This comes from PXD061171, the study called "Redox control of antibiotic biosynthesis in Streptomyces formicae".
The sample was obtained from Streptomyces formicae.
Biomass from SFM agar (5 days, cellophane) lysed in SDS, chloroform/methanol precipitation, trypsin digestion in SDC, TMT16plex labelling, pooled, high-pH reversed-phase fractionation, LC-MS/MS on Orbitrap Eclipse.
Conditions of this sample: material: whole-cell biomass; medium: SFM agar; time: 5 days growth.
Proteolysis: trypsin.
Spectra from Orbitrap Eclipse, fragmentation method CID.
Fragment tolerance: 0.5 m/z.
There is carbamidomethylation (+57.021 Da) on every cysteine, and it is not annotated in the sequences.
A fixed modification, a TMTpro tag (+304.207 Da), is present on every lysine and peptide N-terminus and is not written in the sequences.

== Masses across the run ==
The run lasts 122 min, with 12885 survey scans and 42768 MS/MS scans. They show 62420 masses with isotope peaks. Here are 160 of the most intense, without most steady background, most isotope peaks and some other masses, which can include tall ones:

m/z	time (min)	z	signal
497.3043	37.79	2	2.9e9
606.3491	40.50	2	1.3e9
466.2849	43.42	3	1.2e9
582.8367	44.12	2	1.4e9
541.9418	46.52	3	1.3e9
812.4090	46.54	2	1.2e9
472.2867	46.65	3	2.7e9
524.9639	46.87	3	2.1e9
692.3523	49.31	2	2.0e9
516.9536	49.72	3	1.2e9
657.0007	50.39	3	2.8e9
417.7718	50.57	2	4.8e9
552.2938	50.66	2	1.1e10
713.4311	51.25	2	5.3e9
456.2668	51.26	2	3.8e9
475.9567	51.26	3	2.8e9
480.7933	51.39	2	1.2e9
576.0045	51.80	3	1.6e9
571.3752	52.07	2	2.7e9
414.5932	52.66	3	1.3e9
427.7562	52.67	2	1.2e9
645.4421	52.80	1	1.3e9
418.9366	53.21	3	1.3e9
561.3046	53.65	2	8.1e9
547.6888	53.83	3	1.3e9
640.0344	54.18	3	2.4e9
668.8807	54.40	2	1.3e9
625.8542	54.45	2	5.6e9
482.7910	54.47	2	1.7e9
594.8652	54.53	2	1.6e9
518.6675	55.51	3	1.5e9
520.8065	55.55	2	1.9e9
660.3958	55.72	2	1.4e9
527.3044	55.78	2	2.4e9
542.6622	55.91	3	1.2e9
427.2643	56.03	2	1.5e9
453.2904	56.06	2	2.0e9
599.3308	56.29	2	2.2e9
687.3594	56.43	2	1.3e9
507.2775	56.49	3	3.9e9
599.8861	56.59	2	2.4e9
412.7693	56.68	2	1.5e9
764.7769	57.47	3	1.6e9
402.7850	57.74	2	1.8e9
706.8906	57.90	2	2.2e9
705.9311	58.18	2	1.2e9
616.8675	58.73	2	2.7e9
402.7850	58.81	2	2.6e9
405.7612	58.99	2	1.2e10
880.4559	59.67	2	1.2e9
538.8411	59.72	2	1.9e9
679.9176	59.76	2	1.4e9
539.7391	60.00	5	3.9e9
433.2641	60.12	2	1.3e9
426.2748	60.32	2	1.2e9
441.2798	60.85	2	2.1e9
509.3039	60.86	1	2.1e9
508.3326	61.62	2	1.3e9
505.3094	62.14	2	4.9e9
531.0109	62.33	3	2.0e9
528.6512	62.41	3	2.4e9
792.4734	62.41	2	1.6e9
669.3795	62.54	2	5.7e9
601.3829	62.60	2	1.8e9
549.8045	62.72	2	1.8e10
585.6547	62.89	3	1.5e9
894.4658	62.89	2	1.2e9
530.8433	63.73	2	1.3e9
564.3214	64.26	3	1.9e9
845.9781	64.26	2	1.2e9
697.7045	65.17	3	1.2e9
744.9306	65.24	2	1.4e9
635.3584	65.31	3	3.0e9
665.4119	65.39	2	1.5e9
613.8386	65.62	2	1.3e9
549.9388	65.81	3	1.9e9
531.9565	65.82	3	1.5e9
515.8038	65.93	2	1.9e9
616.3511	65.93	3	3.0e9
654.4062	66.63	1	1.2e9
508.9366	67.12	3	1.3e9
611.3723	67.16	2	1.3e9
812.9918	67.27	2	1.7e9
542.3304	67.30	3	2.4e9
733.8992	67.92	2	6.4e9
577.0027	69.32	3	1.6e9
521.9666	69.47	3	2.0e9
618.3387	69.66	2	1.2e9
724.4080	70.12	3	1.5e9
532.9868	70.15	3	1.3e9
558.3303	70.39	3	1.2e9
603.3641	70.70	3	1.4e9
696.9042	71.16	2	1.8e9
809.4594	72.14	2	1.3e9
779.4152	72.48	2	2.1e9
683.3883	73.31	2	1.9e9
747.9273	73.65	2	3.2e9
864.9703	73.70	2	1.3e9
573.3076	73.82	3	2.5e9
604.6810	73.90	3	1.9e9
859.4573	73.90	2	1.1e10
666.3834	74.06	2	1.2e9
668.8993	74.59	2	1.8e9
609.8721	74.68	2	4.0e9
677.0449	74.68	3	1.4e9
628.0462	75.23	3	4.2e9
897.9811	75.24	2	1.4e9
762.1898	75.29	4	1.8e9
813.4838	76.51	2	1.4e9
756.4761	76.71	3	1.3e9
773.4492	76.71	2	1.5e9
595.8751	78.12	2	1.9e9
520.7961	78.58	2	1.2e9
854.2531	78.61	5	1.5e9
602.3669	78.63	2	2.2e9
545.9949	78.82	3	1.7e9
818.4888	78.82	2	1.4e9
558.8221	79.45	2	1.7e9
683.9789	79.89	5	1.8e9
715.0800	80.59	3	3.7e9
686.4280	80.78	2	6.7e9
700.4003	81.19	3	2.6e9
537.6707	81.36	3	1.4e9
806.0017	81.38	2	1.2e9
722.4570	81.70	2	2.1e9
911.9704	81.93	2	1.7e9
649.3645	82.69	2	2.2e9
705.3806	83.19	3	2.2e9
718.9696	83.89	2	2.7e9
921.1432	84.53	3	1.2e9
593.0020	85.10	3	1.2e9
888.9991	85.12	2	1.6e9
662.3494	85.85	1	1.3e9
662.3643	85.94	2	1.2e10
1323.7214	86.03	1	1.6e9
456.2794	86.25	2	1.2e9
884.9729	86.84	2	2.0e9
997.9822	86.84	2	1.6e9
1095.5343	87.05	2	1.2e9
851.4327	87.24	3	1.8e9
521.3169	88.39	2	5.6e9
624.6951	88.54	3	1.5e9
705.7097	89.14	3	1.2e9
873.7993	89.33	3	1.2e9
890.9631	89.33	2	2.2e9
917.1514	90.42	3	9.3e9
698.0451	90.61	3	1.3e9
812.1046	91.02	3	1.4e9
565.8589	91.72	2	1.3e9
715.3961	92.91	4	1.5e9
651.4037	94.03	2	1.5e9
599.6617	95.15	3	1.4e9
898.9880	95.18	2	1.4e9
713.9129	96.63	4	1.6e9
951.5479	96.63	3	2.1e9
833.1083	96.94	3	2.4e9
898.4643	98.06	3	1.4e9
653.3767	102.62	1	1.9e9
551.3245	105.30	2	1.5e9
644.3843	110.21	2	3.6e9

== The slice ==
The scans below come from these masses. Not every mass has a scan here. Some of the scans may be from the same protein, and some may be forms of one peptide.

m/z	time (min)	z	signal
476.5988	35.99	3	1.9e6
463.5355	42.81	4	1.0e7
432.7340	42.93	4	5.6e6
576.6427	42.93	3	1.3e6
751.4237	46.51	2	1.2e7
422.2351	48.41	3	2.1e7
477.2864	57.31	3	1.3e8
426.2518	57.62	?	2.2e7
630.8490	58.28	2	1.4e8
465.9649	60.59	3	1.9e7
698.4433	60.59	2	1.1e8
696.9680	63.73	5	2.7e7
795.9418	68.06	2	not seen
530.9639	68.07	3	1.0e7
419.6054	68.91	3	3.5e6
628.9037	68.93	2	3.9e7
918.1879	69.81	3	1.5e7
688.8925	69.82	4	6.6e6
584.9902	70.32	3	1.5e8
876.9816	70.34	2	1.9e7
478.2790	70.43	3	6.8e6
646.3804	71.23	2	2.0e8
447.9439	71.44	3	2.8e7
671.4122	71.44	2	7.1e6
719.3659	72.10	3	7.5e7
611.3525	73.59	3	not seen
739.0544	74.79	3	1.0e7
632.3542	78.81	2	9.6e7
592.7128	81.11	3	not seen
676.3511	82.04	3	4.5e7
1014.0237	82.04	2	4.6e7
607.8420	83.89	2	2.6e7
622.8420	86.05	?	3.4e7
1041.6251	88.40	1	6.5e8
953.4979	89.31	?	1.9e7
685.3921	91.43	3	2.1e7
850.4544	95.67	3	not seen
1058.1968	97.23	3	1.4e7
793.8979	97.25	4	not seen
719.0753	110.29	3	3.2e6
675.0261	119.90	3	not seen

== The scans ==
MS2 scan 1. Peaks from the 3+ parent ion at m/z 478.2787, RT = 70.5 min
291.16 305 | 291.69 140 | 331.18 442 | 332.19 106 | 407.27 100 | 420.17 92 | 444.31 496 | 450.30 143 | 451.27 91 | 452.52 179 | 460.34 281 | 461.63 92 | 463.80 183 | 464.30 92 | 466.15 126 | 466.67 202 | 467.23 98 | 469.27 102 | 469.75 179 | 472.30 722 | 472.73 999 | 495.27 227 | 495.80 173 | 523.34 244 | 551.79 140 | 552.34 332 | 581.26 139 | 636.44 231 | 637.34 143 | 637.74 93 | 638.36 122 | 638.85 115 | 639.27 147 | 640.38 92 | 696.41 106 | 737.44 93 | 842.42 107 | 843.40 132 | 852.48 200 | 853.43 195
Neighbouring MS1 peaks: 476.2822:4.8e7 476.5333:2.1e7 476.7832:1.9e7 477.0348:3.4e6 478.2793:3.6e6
Ions assigned:
y3: 331.18
y4: 444.31
y5(2+): 291.16
y6: 696.41
b2: 523.34
b3: 636.44
b4: 737.44
b5: 852.48
b7(2+): 551.79
b6(2+) or a2: 495.27
precursor-H2O(3+): 472.30
Assignment: AFLTDHLVGR (99%)

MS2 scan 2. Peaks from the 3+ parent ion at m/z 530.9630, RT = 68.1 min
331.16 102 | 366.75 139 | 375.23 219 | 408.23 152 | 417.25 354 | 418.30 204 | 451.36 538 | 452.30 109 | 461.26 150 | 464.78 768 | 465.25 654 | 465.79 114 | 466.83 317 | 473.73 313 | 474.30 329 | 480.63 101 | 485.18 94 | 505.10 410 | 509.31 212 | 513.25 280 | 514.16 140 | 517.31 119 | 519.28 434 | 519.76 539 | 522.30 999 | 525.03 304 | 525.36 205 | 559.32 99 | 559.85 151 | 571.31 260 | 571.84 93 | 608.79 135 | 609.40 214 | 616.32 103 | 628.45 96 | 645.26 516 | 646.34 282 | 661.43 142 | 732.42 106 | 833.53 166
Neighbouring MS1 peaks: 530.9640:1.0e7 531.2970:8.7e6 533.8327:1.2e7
Ions assigned:
y3: 375.23
y4: 474.30
y6: 645.26
b3: 661.43
b4: 732.42
b5: 833.53
b6(2+): 473.73
b8(2+): 559.32
b9(2+): 608.79
y5-H2O: 513.25
b6-H2O(2+): 464.78
precursor-H2O(3+): 525.03
y6 iso1: 646.34
Assignment: DLQATLNGVAER (99%)

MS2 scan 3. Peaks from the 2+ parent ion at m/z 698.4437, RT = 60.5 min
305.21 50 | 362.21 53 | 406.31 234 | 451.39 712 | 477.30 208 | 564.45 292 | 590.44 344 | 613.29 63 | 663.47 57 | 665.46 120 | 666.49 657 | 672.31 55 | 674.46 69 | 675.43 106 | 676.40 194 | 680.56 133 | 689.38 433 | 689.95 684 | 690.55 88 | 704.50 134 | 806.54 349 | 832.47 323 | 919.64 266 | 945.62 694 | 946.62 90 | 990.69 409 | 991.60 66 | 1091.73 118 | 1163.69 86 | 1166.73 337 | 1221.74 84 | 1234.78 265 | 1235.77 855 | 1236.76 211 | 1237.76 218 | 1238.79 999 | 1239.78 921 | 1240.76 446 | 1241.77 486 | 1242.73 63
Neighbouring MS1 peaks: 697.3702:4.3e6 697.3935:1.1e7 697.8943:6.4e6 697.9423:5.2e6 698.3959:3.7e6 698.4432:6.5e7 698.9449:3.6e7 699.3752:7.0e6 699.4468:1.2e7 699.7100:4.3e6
Ions assigned:
y1: 451.39
y2: 564.45
y4: 806.54
y5: 919.64
y6: 990.69
b1: 406.31
b2: 477.30
b3: 590.44
b4: 704.50
b5: 832.47
b6: 945.62
y3-H2O: 674.46
y3-NH3: 675.43
precursor-H2O(2+): 689.38
b6 iso1: 946.62
y6 iso1: 991.60
Assignment: TALNQIK (99%)

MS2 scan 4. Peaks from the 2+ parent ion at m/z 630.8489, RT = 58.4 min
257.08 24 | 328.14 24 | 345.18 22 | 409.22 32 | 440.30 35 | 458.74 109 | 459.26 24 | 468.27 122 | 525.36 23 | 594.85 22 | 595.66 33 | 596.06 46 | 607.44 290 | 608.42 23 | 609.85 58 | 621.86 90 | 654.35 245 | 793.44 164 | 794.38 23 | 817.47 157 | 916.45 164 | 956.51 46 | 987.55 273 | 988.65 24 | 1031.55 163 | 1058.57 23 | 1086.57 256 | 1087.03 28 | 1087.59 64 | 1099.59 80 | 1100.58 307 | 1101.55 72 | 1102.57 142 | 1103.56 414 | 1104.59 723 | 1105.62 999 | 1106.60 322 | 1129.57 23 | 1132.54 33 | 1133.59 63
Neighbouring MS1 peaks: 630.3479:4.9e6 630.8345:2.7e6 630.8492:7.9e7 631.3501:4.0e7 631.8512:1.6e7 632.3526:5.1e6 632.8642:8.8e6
Ions assigned:
y3: 345.18
y5: 607.44
y7: 793.44
b1: 468.27
b2: 525.36
b3: 654.35
b4: 817.47
b5: 916.45
b6: 987.55
b7: 1086.57
y2-NH3: 257.08
y3-NH3: 328.14
a1: 440.30
a7: 1058.57
precursor-H2O(2+): 621.86
y5 iso1: 608.42
y7 iso1: 794.38
b6 iso1: 988.65
Assignment: YGEYVAVR (99%)

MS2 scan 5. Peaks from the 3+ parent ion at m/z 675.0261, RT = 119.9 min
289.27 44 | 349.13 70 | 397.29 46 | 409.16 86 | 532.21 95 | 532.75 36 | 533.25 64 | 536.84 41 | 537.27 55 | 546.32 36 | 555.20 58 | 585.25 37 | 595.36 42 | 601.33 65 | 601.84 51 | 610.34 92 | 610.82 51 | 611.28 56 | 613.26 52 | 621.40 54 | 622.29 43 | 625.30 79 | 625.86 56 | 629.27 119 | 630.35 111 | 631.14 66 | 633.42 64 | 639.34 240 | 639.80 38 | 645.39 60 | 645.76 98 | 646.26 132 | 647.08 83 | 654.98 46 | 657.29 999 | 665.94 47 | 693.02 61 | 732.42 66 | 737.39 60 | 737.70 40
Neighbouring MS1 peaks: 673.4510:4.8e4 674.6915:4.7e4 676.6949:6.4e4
Ions assigned: none
Assignment: unknown

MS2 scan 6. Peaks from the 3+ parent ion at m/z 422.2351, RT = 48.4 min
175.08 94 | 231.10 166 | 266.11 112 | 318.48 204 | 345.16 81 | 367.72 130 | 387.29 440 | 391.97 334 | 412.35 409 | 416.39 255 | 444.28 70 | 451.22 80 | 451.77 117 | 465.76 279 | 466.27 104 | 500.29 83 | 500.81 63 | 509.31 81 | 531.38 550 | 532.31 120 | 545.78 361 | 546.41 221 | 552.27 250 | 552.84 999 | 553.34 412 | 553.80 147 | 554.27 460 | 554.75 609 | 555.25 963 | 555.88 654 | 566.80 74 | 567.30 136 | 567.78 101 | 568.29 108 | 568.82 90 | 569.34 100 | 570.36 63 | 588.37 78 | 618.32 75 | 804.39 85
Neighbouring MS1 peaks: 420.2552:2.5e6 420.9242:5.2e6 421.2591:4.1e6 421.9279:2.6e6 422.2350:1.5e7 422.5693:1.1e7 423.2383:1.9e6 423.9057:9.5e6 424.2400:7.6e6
Ions assigned:
y1: 175.08
y4: 531.38
y4(2+): 266.11
y5: 618.32
y6: 804.39
b1(2+): 231.10
b3(2+): 367.72
b5(2+): 465.76
b6(2+): 545.78
y4 iso1: 532.31
Assignment: RWSPVCR (99%)

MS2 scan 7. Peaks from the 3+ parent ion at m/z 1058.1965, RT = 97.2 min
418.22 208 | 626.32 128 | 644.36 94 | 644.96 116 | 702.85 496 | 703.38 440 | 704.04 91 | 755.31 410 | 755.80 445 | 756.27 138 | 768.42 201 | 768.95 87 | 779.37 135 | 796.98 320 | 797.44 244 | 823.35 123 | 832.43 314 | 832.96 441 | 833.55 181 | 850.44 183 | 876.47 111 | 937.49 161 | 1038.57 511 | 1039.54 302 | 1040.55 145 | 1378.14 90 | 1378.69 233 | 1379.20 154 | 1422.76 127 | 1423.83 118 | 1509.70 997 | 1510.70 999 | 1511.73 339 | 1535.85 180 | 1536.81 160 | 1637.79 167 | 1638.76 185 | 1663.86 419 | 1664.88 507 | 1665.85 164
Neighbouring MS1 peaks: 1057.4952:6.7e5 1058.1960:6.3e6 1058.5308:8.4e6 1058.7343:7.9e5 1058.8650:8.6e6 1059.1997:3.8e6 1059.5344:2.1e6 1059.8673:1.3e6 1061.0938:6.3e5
Ions assigned:
y4: 418.22
y7: 779.37
y8: 850.44
y14: 1509.70
y14(2+): 755.80
y16: 1637.79
b5: 937.49
b6: 1038.57
b10: 1422.76
b11: 1535.85
b11(2+): 768.42
b12(2+): 796.98
b13: 1663.86
b13(2+): 832.43
y26(2+) or b23(2+): 1378.14
b6 iso1: 1039.54
b10 iso1: 1423.83
y14 iso1: 1510.70
b11 iso1: 1536.81
y16 iso1: 1638.76
b13 iso1: 1664.88
Assignment: IEQFDTPSTVLGAPANDYVADFVGADR (90%)

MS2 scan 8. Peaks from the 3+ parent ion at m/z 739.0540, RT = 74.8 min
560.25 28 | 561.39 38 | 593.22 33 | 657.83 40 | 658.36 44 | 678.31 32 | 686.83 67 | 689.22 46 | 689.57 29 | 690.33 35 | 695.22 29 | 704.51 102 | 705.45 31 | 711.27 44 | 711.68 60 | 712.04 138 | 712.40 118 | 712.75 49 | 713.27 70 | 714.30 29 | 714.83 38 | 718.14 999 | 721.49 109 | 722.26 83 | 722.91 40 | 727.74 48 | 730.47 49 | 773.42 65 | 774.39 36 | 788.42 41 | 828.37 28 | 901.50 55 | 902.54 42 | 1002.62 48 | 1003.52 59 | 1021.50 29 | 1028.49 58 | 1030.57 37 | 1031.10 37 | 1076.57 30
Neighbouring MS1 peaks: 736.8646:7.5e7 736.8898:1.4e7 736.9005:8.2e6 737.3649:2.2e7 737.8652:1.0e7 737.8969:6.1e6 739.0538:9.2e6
Ions assigned:
y4: 560.25
y6: 788.42
y7: 901.50
y8: 1002.62
b4: 773.42
b7: 1076.57
b9(2+): 657.83
b4 iso1: 774.39
Assignment: EIPEVGM[+15.9949]HTLVEQWAR (99%)

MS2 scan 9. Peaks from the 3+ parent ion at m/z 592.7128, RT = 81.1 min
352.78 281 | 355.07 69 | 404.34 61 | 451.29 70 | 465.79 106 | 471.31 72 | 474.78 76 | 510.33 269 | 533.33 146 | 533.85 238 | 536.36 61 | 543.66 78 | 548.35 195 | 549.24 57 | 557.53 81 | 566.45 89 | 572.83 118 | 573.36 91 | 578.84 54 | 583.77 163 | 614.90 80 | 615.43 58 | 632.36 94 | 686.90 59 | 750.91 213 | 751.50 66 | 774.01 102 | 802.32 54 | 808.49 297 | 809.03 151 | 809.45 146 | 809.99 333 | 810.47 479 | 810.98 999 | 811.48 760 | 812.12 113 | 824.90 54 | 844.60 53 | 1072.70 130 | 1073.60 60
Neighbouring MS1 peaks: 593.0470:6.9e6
Ions assigned:
y1: 451.29
y2: 548.35
y3(2+): 352.78
y7(2+): 572.83
y9(2+): 686.90
b1: 404.34
b3: 632.36
b5: 844.60
b7: 1072.70
b8(2+): 614.90
y2 iso1: 549.24
b7 iso1: 1073.60
Assignment: VVELVLDRPK (90%)

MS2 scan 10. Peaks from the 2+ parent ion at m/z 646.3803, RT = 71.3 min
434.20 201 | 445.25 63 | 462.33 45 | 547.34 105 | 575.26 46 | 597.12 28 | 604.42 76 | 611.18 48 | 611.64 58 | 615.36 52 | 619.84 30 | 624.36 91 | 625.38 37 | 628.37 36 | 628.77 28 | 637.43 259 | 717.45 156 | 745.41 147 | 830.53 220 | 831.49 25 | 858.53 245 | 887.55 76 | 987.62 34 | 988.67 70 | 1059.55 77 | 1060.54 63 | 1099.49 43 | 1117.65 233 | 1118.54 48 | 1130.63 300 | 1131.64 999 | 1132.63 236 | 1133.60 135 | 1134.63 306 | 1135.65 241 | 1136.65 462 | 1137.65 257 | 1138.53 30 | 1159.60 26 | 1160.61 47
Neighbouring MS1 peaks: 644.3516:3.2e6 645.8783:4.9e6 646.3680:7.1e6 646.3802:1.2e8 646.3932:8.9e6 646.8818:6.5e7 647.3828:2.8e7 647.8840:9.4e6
Ions assigned:
y4: 462.33
y5: 575.26
y7: 745.41
y8: 858.53
b1: 434.20
b2: 547.34
b3: 604.42
b4: 717.45
b5: 830.53
b6: 887.55
b7: 988.67
b8: 1117.65
y4-NH3: 445.25
precursor-H2O(2+): 637.43
b5 iso1: 831.49
b8 iso1: 1118.54
Assignment: ELGLLGTER (99%)

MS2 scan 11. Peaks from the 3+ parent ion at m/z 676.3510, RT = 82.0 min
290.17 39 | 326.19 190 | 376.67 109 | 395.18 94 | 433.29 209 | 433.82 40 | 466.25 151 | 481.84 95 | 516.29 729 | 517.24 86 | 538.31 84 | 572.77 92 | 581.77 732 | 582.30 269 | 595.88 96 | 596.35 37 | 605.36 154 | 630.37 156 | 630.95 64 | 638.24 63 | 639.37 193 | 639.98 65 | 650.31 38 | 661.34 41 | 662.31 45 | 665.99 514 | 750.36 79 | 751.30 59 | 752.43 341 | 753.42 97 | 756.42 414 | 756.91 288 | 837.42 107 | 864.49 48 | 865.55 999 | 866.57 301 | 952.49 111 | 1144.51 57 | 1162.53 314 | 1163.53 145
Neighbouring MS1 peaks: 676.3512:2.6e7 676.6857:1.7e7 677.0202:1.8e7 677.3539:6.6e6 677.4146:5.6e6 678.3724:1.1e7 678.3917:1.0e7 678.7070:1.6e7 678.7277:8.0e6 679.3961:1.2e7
Ions assigned:
y2: 290.17
y4: 516.29
y6: 750.36
y7: 837.42
y8: 952.49
y10: 1162.53
y10(2+): 581.77
y11(2+): 638.24
b4: 605.36
b5: 752.43
b6: 865.55
b6(2+): 433.29
b7(2+): 481.84
b8(2+): 538.31
b9(2+): 595.88
b10(2+): 639.37
b12(2+): 756.42
y5-H2O: 661.34
y5-NH3: 662.31
y10-H2O: 1144.51
y10-H2O(2+): 572.77
b11-H2O(2+): 665.99
y4 iso1: 517.24
b5 iso1: 753.42
b6 iso1: 866.57
y10 iso1: 1163.53
Assignment: TGAAFLPLDSAYPEDR (99%)

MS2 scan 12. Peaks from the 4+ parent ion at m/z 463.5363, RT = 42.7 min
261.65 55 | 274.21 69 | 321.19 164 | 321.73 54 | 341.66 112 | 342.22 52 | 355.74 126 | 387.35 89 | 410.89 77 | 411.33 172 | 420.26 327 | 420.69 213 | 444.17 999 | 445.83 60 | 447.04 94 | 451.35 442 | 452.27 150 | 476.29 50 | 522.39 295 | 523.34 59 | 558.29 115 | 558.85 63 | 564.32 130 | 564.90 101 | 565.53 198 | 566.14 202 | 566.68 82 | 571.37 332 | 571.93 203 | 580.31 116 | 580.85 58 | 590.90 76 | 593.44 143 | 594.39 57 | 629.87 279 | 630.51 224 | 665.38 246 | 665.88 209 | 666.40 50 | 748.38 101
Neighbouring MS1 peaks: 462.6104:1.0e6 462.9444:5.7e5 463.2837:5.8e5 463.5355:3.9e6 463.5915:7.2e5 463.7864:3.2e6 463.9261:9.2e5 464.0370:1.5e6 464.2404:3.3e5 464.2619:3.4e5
Ions assigned:
y1: 451.35
y2: 522.39
y2(2+): 261.65
y3: 593.44
y8(2+): 571.37
b2: 476.29
b4(2+): 355.74
b8(2+): 580.31
b9(2+): 629.87
b9(3+): 420.26
b10(2+): 665.38
b10(3+): 444.17
y1 iso1: 452.27
y2 iso1: 523.34
y3 iso1: 594.39
Assignment: NGPHPRPVVAAK (98%)

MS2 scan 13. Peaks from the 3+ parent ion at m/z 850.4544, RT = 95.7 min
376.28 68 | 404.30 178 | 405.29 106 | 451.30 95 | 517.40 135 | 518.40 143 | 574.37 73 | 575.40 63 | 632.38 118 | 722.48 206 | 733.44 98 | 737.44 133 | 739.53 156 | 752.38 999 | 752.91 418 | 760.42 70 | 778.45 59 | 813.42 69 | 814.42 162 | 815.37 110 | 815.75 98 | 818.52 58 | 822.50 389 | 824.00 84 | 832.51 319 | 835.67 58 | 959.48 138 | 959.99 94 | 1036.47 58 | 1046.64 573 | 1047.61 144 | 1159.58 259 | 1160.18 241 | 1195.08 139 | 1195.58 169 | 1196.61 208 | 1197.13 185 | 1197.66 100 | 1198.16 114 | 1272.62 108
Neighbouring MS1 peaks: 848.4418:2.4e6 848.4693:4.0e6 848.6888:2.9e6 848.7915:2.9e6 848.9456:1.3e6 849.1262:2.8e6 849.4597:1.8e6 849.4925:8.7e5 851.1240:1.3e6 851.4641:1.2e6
Ions assigned:
y6: 574.37
y8: 760.42
y10: 1036.47
y14(2+): 752.38
y18(2+): 959.48
b2: 517.40
b3: 632.38
b5: 818.52
b7: 1046.64
b19(2+): 1159.58
b7 iso1: 1047.61
Assignment: IVDSVLDPVRDEFSVVGADGR (90%)

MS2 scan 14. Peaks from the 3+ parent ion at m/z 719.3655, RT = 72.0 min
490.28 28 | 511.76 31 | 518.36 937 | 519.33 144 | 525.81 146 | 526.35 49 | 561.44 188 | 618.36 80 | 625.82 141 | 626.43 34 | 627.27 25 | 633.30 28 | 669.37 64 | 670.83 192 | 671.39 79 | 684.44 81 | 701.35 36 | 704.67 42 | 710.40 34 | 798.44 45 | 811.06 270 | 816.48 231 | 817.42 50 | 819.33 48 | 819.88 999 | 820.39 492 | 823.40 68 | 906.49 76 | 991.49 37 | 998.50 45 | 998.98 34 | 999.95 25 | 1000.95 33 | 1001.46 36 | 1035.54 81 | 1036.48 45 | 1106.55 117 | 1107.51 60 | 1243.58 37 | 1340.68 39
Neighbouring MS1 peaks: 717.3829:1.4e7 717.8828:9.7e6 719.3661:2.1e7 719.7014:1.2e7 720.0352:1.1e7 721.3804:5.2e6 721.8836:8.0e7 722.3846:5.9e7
Ions assigned:
y4: 518.36
y5: 633.30
y6: 819.33
y7: 906.49
y8: 1035.54
y9: 1106.55
y10: 1243.58
y11: 1340.68
y11(2+): 670.83
b3: 490.28
b5: 618.36
b7: 816.48
b9(2+): 525.81
b11(2+): 625.82
b12(2+): 669.37
b14(2+): 819.88
b17(2+): 991.49
b14-H2O(2+): 811.06
b4 or b10(2+): 561.44
y4 iso1: 519.33
b7 iso1: 817.42
y8 iso1: 1036.48
y9 iso1: 1107.51
Assignment: GGAAGPTPHAESWDPFVR (99%)

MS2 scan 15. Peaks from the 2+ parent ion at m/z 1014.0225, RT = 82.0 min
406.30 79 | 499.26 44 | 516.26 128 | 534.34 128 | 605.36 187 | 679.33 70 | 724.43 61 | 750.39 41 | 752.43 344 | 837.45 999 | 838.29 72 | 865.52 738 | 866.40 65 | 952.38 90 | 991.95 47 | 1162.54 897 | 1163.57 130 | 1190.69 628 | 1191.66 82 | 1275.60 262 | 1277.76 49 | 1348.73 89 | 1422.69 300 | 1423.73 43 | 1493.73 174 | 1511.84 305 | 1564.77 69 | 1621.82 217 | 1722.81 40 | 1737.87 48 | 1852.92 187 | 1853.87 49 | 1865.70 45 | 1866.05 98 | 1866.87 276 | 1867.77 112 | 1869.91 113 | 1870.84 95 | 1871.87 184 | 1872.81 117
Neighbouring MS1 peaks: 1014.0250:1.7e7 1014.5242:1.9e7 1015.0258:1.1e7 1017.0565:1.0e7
Same neutral mass as scan 11, at another charge and at about the same time. Shared peaks include that scan's b4, b5, b6, y4, y6, y7, y8 and y10.
Ions assigned:
y4: 516.26
y5: 679.33
y6: 750.39
y7: 837.45
y8: 952.38
y10: 1162.54
y11: 1275.60
y12: 1422.69
y13: 1493.73
y14: 1564.77
y15: 1621.82
b1: 406.30
b3: 534.34
b4: 605.36
b5: 752.43
b6: 865.52
b9: 1190.69
b10: 1277.76
b11: 1348.73
b12: 1511.84
b14: 1737.87
b15: 1852.92
y4-NH3: 499.26
a5: 724.43
y7 iso1: 838.29
b6 iso1: 866.40
y10 iso1: 1163.57
b9 iso1: 1191.66
y12 iso1: 1423.73
b15 iso1: 1853.87
Assignment: TGAAFLPLDSAYPEDR (99%)

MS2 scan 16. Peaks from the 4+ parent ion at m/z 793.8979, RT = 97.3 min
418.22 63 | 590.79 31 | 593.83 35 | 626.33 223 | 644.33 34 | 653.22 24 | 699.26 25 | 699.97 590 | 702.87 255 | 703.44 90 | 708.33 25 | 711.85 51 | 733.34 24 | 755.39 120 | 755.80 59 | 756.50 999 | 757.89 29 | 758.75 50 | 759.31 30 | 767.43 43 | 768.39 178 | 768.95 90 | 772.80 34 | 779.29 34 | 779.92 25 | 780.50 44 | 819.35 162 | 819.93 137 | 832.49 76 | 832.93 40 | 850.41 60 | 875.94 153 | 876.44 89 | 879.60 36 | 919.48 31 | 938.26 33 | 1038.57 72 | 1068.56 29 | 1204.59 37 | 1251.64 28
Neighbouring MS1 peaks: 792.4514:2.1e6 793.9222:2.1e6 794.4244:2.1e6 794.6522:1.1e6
Same neutral mass as scan 7, in a different charge state and at about the same time. Recurring here: that scan's b6, b11(2+), y7, y8 and y14(2+).
Ions assigned:
y7: 779.29
y8: 850.41
y14(2+): 755.39
y16(2+): 819.35
y17(2+): 875.94
b6: 1038.57
b11(2+): 768.39
b5-H2O: 919.48
b8-H2O: 1204.59
Assignment: IEQFDTPSTVLGAPANDYVADFVGADR (90%)

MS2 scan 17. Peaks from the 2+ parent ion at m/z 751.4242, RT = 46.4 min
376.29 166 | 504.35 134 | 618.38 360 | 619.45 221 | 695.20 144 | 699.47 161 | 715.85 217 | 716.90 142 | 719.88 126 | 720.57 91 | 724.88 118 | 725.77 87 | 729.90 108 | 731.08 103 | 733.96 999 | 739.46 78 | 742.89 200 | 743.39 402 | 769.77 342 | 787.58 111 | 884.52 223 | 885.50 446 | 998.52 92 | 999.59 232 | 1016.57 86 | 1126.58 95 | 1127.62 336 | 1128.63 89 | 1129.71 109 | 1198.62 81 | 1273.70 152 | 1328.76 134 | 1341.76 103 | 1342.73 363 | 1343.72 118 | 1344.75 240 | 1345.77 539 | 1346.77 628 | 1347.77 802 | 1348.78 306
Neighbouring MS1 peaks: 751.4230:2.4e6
Ions assigned:
y9: 787.58
y10: 884.52
y11: 998.52
y12: 1126.58
b1: 376.29
b2: 504.35
b3: 618.38
precursor-NH3(2+): 743.39
Assignment: AQNPTGAAIGAAR (90%)

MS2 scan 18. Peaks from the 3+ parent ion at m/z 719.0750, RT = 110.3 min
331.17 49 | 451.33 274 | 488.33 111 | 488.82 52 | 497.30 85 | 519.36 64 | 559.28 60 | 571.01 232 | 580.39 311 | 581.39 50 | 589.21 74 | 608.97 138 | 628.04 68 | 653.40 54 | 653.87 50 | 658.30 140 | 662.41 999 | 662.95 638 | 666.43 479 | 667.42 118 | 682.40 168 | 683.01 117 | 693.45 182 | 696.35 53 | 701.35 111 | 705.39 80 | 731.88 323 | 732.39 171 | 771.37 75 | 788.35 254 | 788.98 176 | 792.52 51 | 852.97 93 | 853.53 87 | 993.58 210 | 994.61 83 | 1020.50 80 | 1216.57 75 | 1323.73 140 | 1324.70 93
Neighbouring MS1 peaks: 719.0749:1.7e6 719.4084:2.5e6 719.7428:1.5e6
Ions assigned:
y1: 451.33
y2: 580.39
y3: 693.45
b5: 1020.50
b7: 1216.57
b7(2+): 608.97
b9(2+): 731.88
b10(2+): 788.35
b11(2+): 852.97
y9(2+) or b8(2+): 682.40
y2 iso1: 581.39
Assignment: WWDIDPVFVLEK (99%)

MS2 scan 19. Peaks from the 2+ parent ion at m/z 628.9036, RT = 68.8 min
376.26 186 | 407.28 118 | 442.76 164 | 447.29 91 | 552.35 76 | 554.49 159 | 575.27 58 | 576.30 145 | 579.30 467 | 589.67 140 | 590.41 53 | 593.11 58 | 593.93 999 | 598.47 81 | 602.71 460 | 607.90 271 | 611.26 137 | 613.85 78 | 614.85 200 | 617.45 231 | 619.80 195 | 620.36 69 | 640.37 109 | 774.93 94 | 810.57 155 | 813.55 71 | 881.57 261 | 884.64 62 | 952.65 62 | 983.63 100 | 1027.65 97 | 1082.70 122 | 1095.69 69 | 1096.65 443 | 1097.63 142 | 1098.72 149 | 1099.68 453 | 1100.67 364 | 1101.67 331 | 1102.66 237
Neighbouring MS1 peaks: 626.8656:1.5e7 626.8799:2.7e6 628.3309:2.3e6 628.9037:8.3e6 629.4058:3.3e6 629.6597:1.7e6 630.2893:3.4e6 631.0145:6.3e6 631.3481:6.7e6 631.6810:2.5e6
Ions assigned:
y6: 640.37
y8: 810.57
y9: 881.57
b1: 376.26
b2: 447.29
b4: 617.45
b6: 813.55
b7: 884.64
b8: 983.63
b9: 1082.70
precursor-H2O(2+): 619.80
Assignment: AAGLPVAVVR (99%)

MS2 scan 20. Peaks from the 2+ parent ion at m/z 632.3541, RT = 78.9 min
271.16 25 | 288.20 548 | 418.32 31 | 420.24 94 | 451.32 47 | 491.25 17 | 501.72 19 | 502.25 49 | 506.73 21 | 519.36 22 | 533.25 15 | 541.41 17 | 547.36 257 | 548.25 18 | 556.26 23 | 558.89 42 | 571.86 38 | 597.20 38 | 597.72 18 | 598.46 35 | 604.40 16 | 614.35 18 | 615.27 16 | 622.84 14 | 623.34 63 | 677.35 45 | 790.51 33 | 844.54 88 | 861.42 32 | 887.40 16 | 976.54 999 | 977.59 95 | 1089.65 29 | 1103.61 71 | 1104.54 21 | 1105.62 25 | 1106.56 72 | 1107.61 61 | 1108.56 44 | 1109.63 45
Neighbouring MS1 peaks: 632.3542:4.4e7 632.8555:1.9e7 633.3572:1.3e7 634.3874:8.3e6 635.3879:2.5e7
Ions assigned:
y2: 288.20
y7: 844.54
b1: 420.24
b2: 491.25
b3: 677.35
b4: 790.51
b5: 861.42
b6: 976.54
b7: 1089.65
y2-NH3: 271.16
precursor-H2O(2+): 623.34
b6 iso1: 977.59
Assignment: DAWIADLR (98%)

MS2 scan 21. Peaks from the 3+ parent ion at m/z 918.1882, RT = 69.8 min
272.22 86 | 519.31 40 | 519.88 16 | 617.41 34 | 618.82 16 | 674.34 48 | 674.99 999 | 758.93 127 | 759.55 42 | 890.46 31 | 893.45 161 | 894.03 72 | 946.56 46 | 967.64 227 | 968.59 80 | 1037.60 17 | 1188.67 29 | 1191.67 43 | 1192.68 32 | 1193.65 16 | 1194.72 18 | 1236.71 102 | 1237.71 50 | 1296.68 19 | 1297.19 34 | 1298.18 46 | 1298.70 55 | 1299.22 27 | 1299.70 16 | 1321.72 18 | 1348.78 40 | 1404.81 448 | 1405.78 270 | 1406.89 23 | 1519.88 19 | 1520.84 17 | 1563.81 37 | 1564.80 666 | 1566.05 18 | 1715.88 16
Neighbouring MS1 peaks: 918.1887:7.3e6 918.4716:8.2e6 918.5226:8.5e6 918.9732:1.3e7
Ions assigned:
y9: 967.64
y12: 1236.71
y14: 1404.81
y15: 1519.88
y17: 1715.88
b4: 1037.60
b4(2+): 519.31
b6(2+): 617.41
b7: 1348.78
b7(2+): 674.99
b9(2+): 758.93
b12(2+): 893.45
y9 iso1: 968.59
y12 iso1: 1237.71
y14 iso1: 1405.78
y15 iso1: 1520.84
Assignment: EGNKPVDPAPGDPLTTAPVIR (90%)

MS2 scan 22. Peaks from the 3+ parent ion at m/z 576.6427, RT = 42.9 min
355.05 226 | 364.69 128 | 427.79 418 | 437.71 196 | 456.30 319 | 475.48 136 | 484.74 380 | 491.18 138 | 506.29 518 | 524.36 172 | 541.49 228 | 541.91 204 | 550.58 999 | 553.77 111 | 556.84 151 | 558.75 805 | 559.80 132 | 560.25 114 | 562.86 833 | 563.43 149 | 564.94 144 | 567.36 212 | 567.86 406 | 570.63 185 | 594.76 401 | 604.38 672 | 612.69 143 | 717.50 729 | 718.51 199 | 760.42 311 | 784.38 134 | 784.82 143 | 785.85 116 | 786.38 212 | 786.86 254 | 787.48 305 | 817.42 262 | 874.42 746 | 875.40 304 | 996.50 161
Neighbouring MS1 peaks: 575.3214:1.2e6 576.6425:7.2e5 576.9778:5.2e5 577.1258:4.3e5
Ions assigned:
y6: 760.42
y7: 817.42
y8: 874.42
y8(2+): 437.71
y9(2+): 506.29
y10(2+): 562.86
b2: 475.48
b3: 604.38
b4: 717.50
b5(2+): 427.79
b6(2+): 456.30
b7(2+): 484.74
y10-H2O(2+): 553.77
b8-H2O(2+): 524.36
precursor-H2O(3+): 570.63
b4 iso1: 718.51
y8 iso1: 875.40
Assignment: AVELHGGPTHSYR (99%)

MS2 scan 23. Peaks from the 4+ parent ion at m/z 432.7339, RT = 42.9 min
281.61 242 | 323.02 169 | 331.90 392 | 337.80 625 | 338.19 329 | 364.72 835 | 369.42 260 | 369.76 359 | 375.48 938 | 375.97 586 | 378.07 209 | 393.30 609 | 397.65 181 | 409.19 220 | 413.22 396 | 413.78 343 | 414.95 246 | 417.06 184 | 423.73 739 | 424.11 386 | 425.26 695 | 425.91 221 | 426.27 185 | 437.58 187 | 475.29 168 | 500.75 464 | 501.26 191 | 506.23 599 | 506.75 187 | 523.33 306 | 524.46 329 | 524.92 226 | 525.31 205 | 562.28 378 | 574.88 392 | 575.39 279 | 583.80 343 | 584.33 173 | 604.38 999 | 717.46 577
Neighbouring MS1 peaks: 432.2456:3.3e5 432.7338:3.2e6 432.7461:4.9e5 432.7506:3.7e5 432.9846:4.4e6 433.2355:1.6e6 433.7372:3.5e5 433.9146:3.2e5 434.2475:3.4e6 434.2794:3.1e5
Same neutral mass as scan 22, in a different charge state and at about the same time. Shared peaks include that scan's b2, b3, b4, y8(2+) and y9(2+).
Ions assigned:
y2: 338.19
y3: 425.26
y4: 562.28
y4(2+): 281.61
y7(2+): 409.19
y8(2+): 437.58
y9(2+): 506.23
b2: 475.29
b3: 604.38
b4: 717.46
b9(2+): 583.80
Assignment: AVELHGGPTHSYR (99%)

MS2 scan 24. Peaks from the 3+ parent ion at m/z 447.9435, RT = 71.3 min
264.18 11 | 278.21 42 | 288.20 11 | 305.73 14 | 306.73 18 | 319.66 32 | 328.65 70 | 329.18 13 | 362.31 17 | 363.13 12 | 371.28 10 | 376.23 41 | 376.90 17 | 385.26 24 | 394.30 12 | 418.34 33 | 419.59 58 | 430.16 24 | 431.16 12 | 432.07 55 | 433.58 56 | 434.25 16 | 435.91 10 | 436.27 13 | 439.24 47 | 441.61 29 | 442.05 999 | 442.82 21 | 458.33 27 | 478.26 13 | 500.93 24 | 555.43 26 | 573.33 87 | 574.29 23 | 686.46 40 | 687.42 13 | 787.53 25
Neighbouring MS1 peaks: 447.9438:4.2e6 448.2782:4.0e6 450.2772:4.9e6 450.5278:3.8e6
Ions assigned:
y4: 458.33
y5: 573.33
y6: 686.46
y7: 787.53
b1: 418.34
b2: 555.43
b4-H2O(2+): 376.23
precursor-H2O(3+): 442.05
y5 iso1: 574.29
y6 iso1: 687.42
Assignment: LHTLDALVR (99%)

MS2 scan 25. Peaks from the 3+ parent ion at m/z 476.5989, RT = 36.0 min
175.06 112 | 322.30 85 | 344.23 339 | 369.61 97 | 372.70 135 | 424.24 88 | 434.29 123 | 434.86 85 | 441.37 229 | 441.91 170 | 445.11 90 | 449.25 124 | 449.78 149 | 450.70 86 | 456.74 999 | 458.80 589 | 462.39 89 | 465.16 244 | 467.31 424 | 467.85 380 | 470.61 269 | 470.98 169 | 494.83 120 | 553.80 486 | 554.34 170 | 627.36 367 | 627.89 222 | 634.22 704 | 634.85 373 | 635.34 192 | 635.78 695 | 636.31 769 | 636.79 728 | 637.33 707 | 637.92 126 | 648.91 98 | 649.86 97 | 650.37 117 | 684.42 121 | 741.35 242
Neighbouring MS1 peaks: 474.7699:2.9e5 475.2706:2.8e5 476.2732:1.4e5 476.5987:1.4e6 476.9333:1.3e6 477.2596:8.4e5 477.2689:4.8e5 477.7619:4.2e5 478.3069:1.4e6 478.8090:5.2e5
Ions assigned:
y1: 175.06
y2: 322.30
y6: 684.42
y7: 741.35
b3(2+): 344.23
b4(2+): 372.70
b6(2+): 456.74
b8(2+): 553.80
b9(2+): 627.36
precursor-H2O(3+): 470.61
Assignment: RPEGPAGHFR (99%)

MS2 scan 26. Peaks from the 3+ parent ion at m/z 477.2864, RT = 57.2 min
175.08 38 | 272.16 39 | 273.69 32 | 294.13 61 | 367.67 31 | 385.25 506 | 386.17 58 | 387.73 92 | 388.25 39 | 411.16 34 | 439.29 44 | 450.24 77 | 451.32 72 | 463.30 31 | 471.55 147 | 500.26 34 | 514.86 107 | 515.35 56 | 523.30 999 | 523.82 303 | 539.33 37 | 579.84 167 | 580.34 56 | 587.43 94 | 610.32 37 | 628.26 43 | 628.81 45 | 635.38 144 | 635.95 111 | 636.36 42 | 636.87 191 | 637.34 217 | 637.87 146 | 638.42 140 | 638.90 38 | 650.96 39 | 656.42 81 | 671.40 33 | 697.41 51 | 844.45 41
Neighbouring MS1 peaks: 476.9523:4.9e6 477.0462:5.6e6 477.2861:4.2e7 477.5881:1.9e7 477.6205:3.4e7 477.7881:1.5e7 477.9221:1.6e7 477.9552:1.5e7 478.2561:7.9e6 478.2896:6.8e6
Ions assigned:
y1: 175.08
y2: 272.16
y3: 385.25
y4: 500.26
y5: 656.42
b4(2+): 387.73
b6(2+): 523.30
b7(2+): 579.84
precursor-H2O(3+): 471.55
y3 iso1: 386.17
Assignment: QLVERDLPR (99%)

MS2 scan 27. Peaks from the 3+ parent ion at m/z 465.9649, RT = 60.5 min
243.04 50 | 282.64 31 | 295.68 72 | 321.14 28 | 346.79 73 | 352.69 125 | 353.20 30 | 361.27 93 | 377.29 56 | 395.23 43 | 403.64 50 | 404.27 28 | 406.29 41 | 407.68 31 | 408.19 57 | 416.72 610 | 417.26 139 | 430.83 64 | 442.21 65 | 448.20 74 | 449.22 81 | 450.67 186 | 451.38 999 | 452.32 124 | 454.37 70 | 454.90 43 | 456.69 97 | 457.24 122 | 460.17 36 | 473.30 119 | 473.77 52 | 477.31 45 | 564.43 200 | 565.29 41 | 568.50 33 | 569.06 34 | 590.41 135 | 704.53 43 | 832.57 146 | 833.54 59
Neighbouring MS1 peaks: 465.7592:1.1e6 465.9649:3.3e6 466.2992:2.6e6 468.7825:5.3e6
Same neutral mass as scan 3, at another charge and at about the same time. Shared peaks include that scan's b1, b2, b3, b4, b5, y1 and y2.
Ions assigned:
y1: 451.38
y2: 564.43
y3(2+): 346.79
b1: 406.29
b2: 477.31
b3: 590.41
b4: 704.53
b4(2+): 352.69
b5: 832.57
b5(2+): 416.72
b6(2+): 473.30
a2: 449.22
y1 iso1: 452.32
y2 iso1: 565.29
b5 iso1: 833.54
Assignment: TALNQIK (99%)

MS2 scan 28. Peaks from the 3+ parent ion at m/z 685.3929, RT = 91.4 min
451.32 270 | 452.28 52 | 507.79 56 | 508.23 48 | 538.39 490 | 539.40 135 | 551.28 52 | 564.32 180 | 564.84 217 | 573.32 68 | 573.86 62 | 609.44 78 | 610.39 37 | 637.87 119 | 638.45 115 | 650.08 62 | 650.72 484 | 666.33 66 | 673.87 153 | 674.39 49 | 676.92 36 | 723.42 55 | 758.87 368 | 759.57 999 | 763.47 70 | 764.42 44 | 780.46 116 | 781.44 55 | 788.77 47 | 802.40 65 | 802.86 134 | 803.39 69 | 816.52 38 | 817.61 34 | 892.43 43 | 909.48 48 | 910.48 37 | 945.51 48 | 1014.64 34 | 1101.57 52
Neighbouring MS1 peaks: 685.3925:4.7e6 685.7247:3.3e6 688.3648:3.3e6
Ions assigned:
y1: 451.32
y2: 538.39
y3: 609.44
y5: 780.46
y6: 909.48
b5: 816.52
b6: 945.51
b8(2+): 573.32
b9(2+): 637.87
b12(2+): 758.87
b13(2+): 802.86
y5-NH3: 763.47
y6-NH3: 892.43
b7-H2O(2+): 507.79
b8-H2O(2+): 564.32
y1 iso1: 452.28
y2 iso1: 539.40
y3 iso1: 610.39
y5-NH3 iso1: 764.42
y5 iso1: 781.44
Assignment: VVEAIESIEGNASK (99%)

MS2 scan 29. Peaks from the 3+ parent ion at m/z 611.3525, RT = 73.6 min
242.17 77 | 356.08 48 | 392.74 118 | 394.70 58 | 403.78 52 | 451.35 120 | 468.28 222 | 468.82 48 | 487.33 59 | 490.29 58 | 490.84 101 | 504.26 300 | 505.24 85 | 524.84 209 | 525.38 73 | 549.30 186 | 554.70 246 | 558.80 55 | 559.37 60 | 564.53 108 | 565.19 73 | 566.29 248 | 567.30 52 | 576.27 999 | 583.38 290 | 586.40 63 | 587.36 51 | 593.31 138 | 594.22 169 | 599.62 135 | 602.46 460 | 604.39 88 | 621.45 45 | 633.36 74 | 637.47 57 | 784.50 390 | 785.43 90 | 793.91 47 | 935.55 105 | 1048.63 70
Ions assigned:
y8: 784.50
y8(2+): 392.74
b6: 935.55
b6(2+): 468.28
b7: 1048.63
b7(2+): 524.84
b13(2+): 793.91
b8-H2O(2+): 564.53
y8 iso1: 785.43
Assignment: TVTTVELPEAGLAAR (90%)

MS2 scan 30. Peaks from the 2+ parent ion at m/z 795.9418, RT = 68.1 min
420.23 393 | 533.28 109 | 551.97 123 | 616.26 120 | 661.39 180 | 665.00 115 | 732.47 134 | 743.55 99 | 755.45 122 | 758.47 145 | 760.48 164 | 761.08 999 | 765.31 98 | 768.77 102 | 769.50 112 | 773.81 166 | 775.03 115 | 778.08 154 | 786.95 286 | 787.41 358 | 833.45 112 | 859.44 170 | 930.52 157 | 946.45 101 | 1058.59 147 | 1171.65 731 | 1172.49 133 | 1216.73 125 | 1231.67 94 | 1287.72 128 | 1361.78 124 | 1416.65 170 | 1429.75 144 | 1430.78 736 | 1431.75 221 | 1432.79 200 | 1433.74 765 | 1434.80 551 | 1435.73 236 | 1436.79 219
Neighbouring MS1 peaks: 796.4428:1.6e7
The same neutral mass as scan 2, at another charge and at about the same time. The peaks in common include that scan's b3, b4 and b5.
Ions assigned:
y7: 758.47
y8: 859.44
y9: 930.52
y10: 1058.59
y11: 1171.65
b1: 420.23
b2: 533.28
b3: 661.39
b4: 732.47
b5: 833.45
b6: 946.45
b9: 1216.73
b10: 1287.72
b11: 1416.65
precursor-H2O(2+): 787.41
y11 iso1: 1172.49
Assignment: DLQATLNGVAER (99%)

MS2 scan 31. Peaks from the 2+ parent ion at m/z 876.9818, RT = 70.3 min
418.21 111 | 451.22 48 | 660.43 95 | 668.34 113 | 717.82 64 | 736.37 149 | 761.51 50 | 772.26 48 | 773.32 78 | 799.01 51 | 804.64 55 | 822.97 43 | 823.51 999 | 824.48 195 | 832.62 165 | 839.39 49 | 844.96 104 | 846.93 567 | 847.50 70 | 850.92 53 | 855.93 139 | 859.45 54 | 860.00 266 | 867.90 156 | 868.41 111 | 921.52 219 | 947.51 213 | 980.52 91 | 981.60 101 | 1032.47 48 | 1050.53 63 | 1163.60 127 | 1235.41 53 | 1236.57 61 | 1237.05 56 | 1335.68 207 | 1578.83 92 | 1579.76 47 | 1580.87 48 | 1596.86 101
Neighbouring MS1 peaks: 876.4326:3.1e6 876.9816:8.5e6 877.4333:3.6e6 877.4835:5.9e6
Ions assigned:
y4: 418.21
y8: 921.52
y9: 1050.53
y10: 1163.60
y11(2+): 660.43
b4: 832.62
b8: 1335.68
b8(2+): 668.34
b9(2+): 717.82
b10(2+): 761.51
b11: 1578.83
y9-H2O: 1032.47
precursor-H2O(2+): 867.90
b11 iso1: 1579.76
Assignment: ERLEFLNEVSGR (99%)

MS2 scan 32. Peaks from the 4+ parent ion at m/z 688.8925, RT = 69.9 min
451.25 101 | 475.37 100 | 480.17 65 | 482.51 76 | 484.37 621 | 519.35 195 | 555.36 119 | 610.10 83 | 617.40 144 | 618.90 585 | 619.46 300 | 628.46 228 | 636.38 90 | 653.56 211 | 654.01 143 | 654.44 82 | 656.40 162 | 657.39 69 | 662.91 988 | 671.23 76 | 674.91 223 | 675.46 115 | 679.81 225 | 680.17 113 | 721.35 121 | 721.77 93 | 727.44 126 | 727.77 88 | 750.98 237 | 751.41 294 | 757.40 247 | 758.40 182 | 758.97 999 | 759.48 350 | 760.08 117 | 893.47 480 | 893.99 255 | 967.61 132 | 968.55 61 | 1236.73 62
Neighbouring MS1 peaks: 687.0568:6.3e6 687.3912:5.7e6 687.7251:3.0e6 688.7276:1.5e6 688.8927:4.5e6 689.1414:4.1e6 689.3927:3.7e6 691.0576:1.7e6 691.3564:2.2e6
The same neutral mass as scan 21, at another charge and at about the same time. Shared peaks include scan 21's b4(2+), b6(2+), b7(2+), b9(2+), b12(2+), y9 and y12.
Ions assigned:
y4: 484.37
y5: 555.36
y6: 656.40
y7: 757.40
y9: 967.61
y12: 1236.73
y12(2+): 618.90
b4(2+): 519.35
b6(2+): 617.40
b7(2+): 674.91
b9(2+): 758.97
b12(2+): 893.47
y15-H2O(2+): 751.41
y6 iso1: 657.39
y9 iso1: 968.55
Assignment: EGNKPVDPAPGDPLTTAPVIR (99%)

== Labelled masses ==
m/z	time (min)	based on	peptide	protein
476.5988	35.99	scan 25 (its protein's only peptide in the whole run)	RPEGPAGHFR	SAM-dependent methyltransferase (A0ABY3WDC4) (rests on one peptide)
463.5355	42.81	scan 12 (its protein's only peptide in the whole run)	NGPHPRPVVAAK	Uncharacterized protein (A0A291Q4F8) (rests on one peptide)
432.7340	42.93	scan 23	AVELHGGPTHSYR	Siderophore biosynthesis non-ribosomal peptide synthetase modules, Bacillibactin synthetase component F (A0A291Q0R2)
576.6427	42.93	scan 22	AVELHGGPTHSYR	Siderophore biosynthesis non-ribosomal peptide synthetase modules, Bacillibactin synthetase component F (A0A291Q0R2)
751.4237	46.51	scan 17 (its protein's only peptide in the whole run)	AQNPTGAAIGAAR	Putative transcriptional regulator of pyridoxine metabolism (A0A291Q3N2) (rests on one peptide)
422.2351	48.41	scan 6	RWSPVCR	Siderophore biosynthesis non-ribosomal peptide synthetase modules, Bacillibactin synthetase component F (A0A291Q0R2)
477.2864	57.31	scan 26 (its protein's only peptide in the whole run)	QLVERDLPR	ATP-dependent DNA helicase (A0ABY3WGI3) (rests on one peptide)
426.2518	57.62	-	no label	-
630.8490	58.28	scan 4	YGEYVAVR	enoyl-CoA hydratase (A0A291QF48)
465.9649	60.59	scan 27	TALNQIK	Putative secreted hydrolase (A0A291Q0N3)
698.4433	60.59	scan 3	TALNQIK	Putative secreted hydrolase (A0A291Q0N3)
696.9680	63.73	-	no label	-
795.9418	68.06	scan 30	DLQATLNGVAER	Putative secreted hydrolase (A0A291Q0N3)
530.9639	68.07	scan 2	DLQATLNGVAER	Putative secreted hydrolase (A0A291Q0N3)
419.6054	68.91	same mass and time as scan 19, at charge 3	AAGLPVAVVR	fbiB
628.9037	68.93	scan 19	AAGLPVAVVR	fbiB
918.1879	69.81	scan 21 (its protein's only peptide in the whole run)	EGNKPVDPAPGDPLTTAPVIR	DUF7927 domain-containing protein (A0A291QAP0) (rests on one peptide)
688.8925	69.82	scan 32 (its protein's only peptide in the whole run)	EGNKPVDPAPGDPLTTAPVIR	DUF7927 domain-containing protein (A0A291QAP0) (rests on one peptide)
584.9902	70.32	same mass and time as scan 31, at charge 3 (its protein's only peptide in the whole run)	ERLEFLNEVSGR	PAS domain-containing protein (A0A291QK52) (rests on one peptide)
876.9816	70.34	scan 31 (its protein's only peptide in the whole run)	ERLEFLNEVSGR	PAS domain-containing protein (A0A291QK52) (rests on one peptide)
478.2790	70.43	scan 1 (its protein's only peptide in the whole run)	AFLTDHLVGR	Formamidopyrimidine-DNA glycosylase (A0A291QL44) (rests on one peptide)
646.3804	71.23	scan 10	ELGLLGTER	Siderophore biosynthesis non-ribosomal peptide synthetase modules, Bacillibactin synthetase component F (A0A291Q0R2)
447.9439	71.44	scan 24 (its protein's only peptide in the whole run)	LHTLDALVR	Ornithine cyclodeaminase (A0A291QIW7) (rests on one peptide)
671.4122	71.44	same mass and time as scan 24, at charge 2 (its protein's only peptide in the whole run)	LHTLDALVR	Ornithine cyclodeaminase (A0A291QIW7) (rests on one peptide)
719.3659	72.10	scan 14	GGAAGPTPHAESWDPFVR	Siderophore biosynthesis non-ribosomal peptide synthetase modules, Bacillibactin synthetase component F (A0A291Q0R2)
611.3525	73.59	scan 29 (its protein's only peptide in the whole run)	TVTTVELPEAGLAAR	Uncharacterized protein (A0A291QD45) (rests on one peptide)
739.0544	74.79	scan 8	EIPEVGM[+15.9949]HTLVEQWAR	Siderophore biosynthesis non-ribosomal peptide synthetase modules, Bacillibactin synthetase component F (A0A291Q0R2)
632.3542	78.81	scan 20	DAWIADLR	fbiB
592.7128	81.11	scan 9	VVELVLDRPK	enoyl-CoA hydratase (A0A291QF48)
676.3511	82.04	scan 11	TGAAFLPLDSAYPEDR	Siderophore biosynthesis non-ribosomal peptide synthetase modules, Bacillibactin synthetase component F (A0A291Q0R2)
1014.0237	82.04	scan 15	TGAAFLPLDSAYPEDR	Siderophore biosynthesis non-ribosomal peptide synthetase modules, Bacillibactin synthetase component F (A0A291Q0R2)
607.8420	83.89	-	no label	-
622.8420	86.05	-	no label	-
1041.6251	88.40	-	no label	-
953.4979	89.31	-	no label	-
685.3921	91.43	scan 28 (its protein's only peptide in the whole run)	VVEAIESIEGNASK	ThiJ/PfpI family protein (A0A291QJB4) (rests on one peptide)
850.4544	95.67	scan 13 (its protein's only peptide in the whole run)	IVDSVLDPVRDEFSVVGADGR	Tryptophan 2-monooxygenase (A0A291QCU7) (rests on one peptide)
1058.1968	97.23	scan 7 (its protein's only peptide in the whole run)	IEQFDTPSTVLGAPANDYVADFVGADR	ABC-type quaternary amine transporter (A0A291QCP8) (rests on one peptide)
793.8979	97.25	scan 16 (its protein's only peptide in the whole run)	IEQFDTPSTVLGAPANDYVADFVGADR	ABC-type quaternary amine transporter (A0A291QCP8) (rests on one peptide)
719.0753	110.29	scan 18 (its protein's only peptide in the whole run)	WWDIDPVFVLEK	Ribosomal-protein-S18p-alanine acetyltransferase (A0A291QE62) (rests on one peptide)
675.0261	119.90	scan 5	no label	-

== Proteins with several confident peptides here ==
- Scans 2, 3, 27 and 30: 2 peptides of Putative secreted hydrolase (KY5_0273, A0A291Q0N3). These scans cover residues 172-178 and 219-230 of its 293 residues.
- Scans 4 and 9: 2 peptides of enoyl-CoA hydratase (KY5_5065, A0A291QF48). These scans cover residues 7-14 and 19-28 of its 265 residues.
- Scans 6, 8, 10, 11, 14, 15, 22 and 23: 6 peptides of Siderophore biosynthesis non-ribosomal peptide synthetase modules, Bacillibactin synthetase component F (KY5_0303c, A0A291Q0R2). These scans cover residues 343-351, 463-478, 485-497, 541-556, 748-754 and 1268-1285 of its 1319 residues.
- Scans 19 and 20: 2 peptides of Bifunctional F420 biosynthesis protein FbiB (fbiB, A0A291Q8U7). These scans cover residues 195-204 and 300-307 of its 433 residues.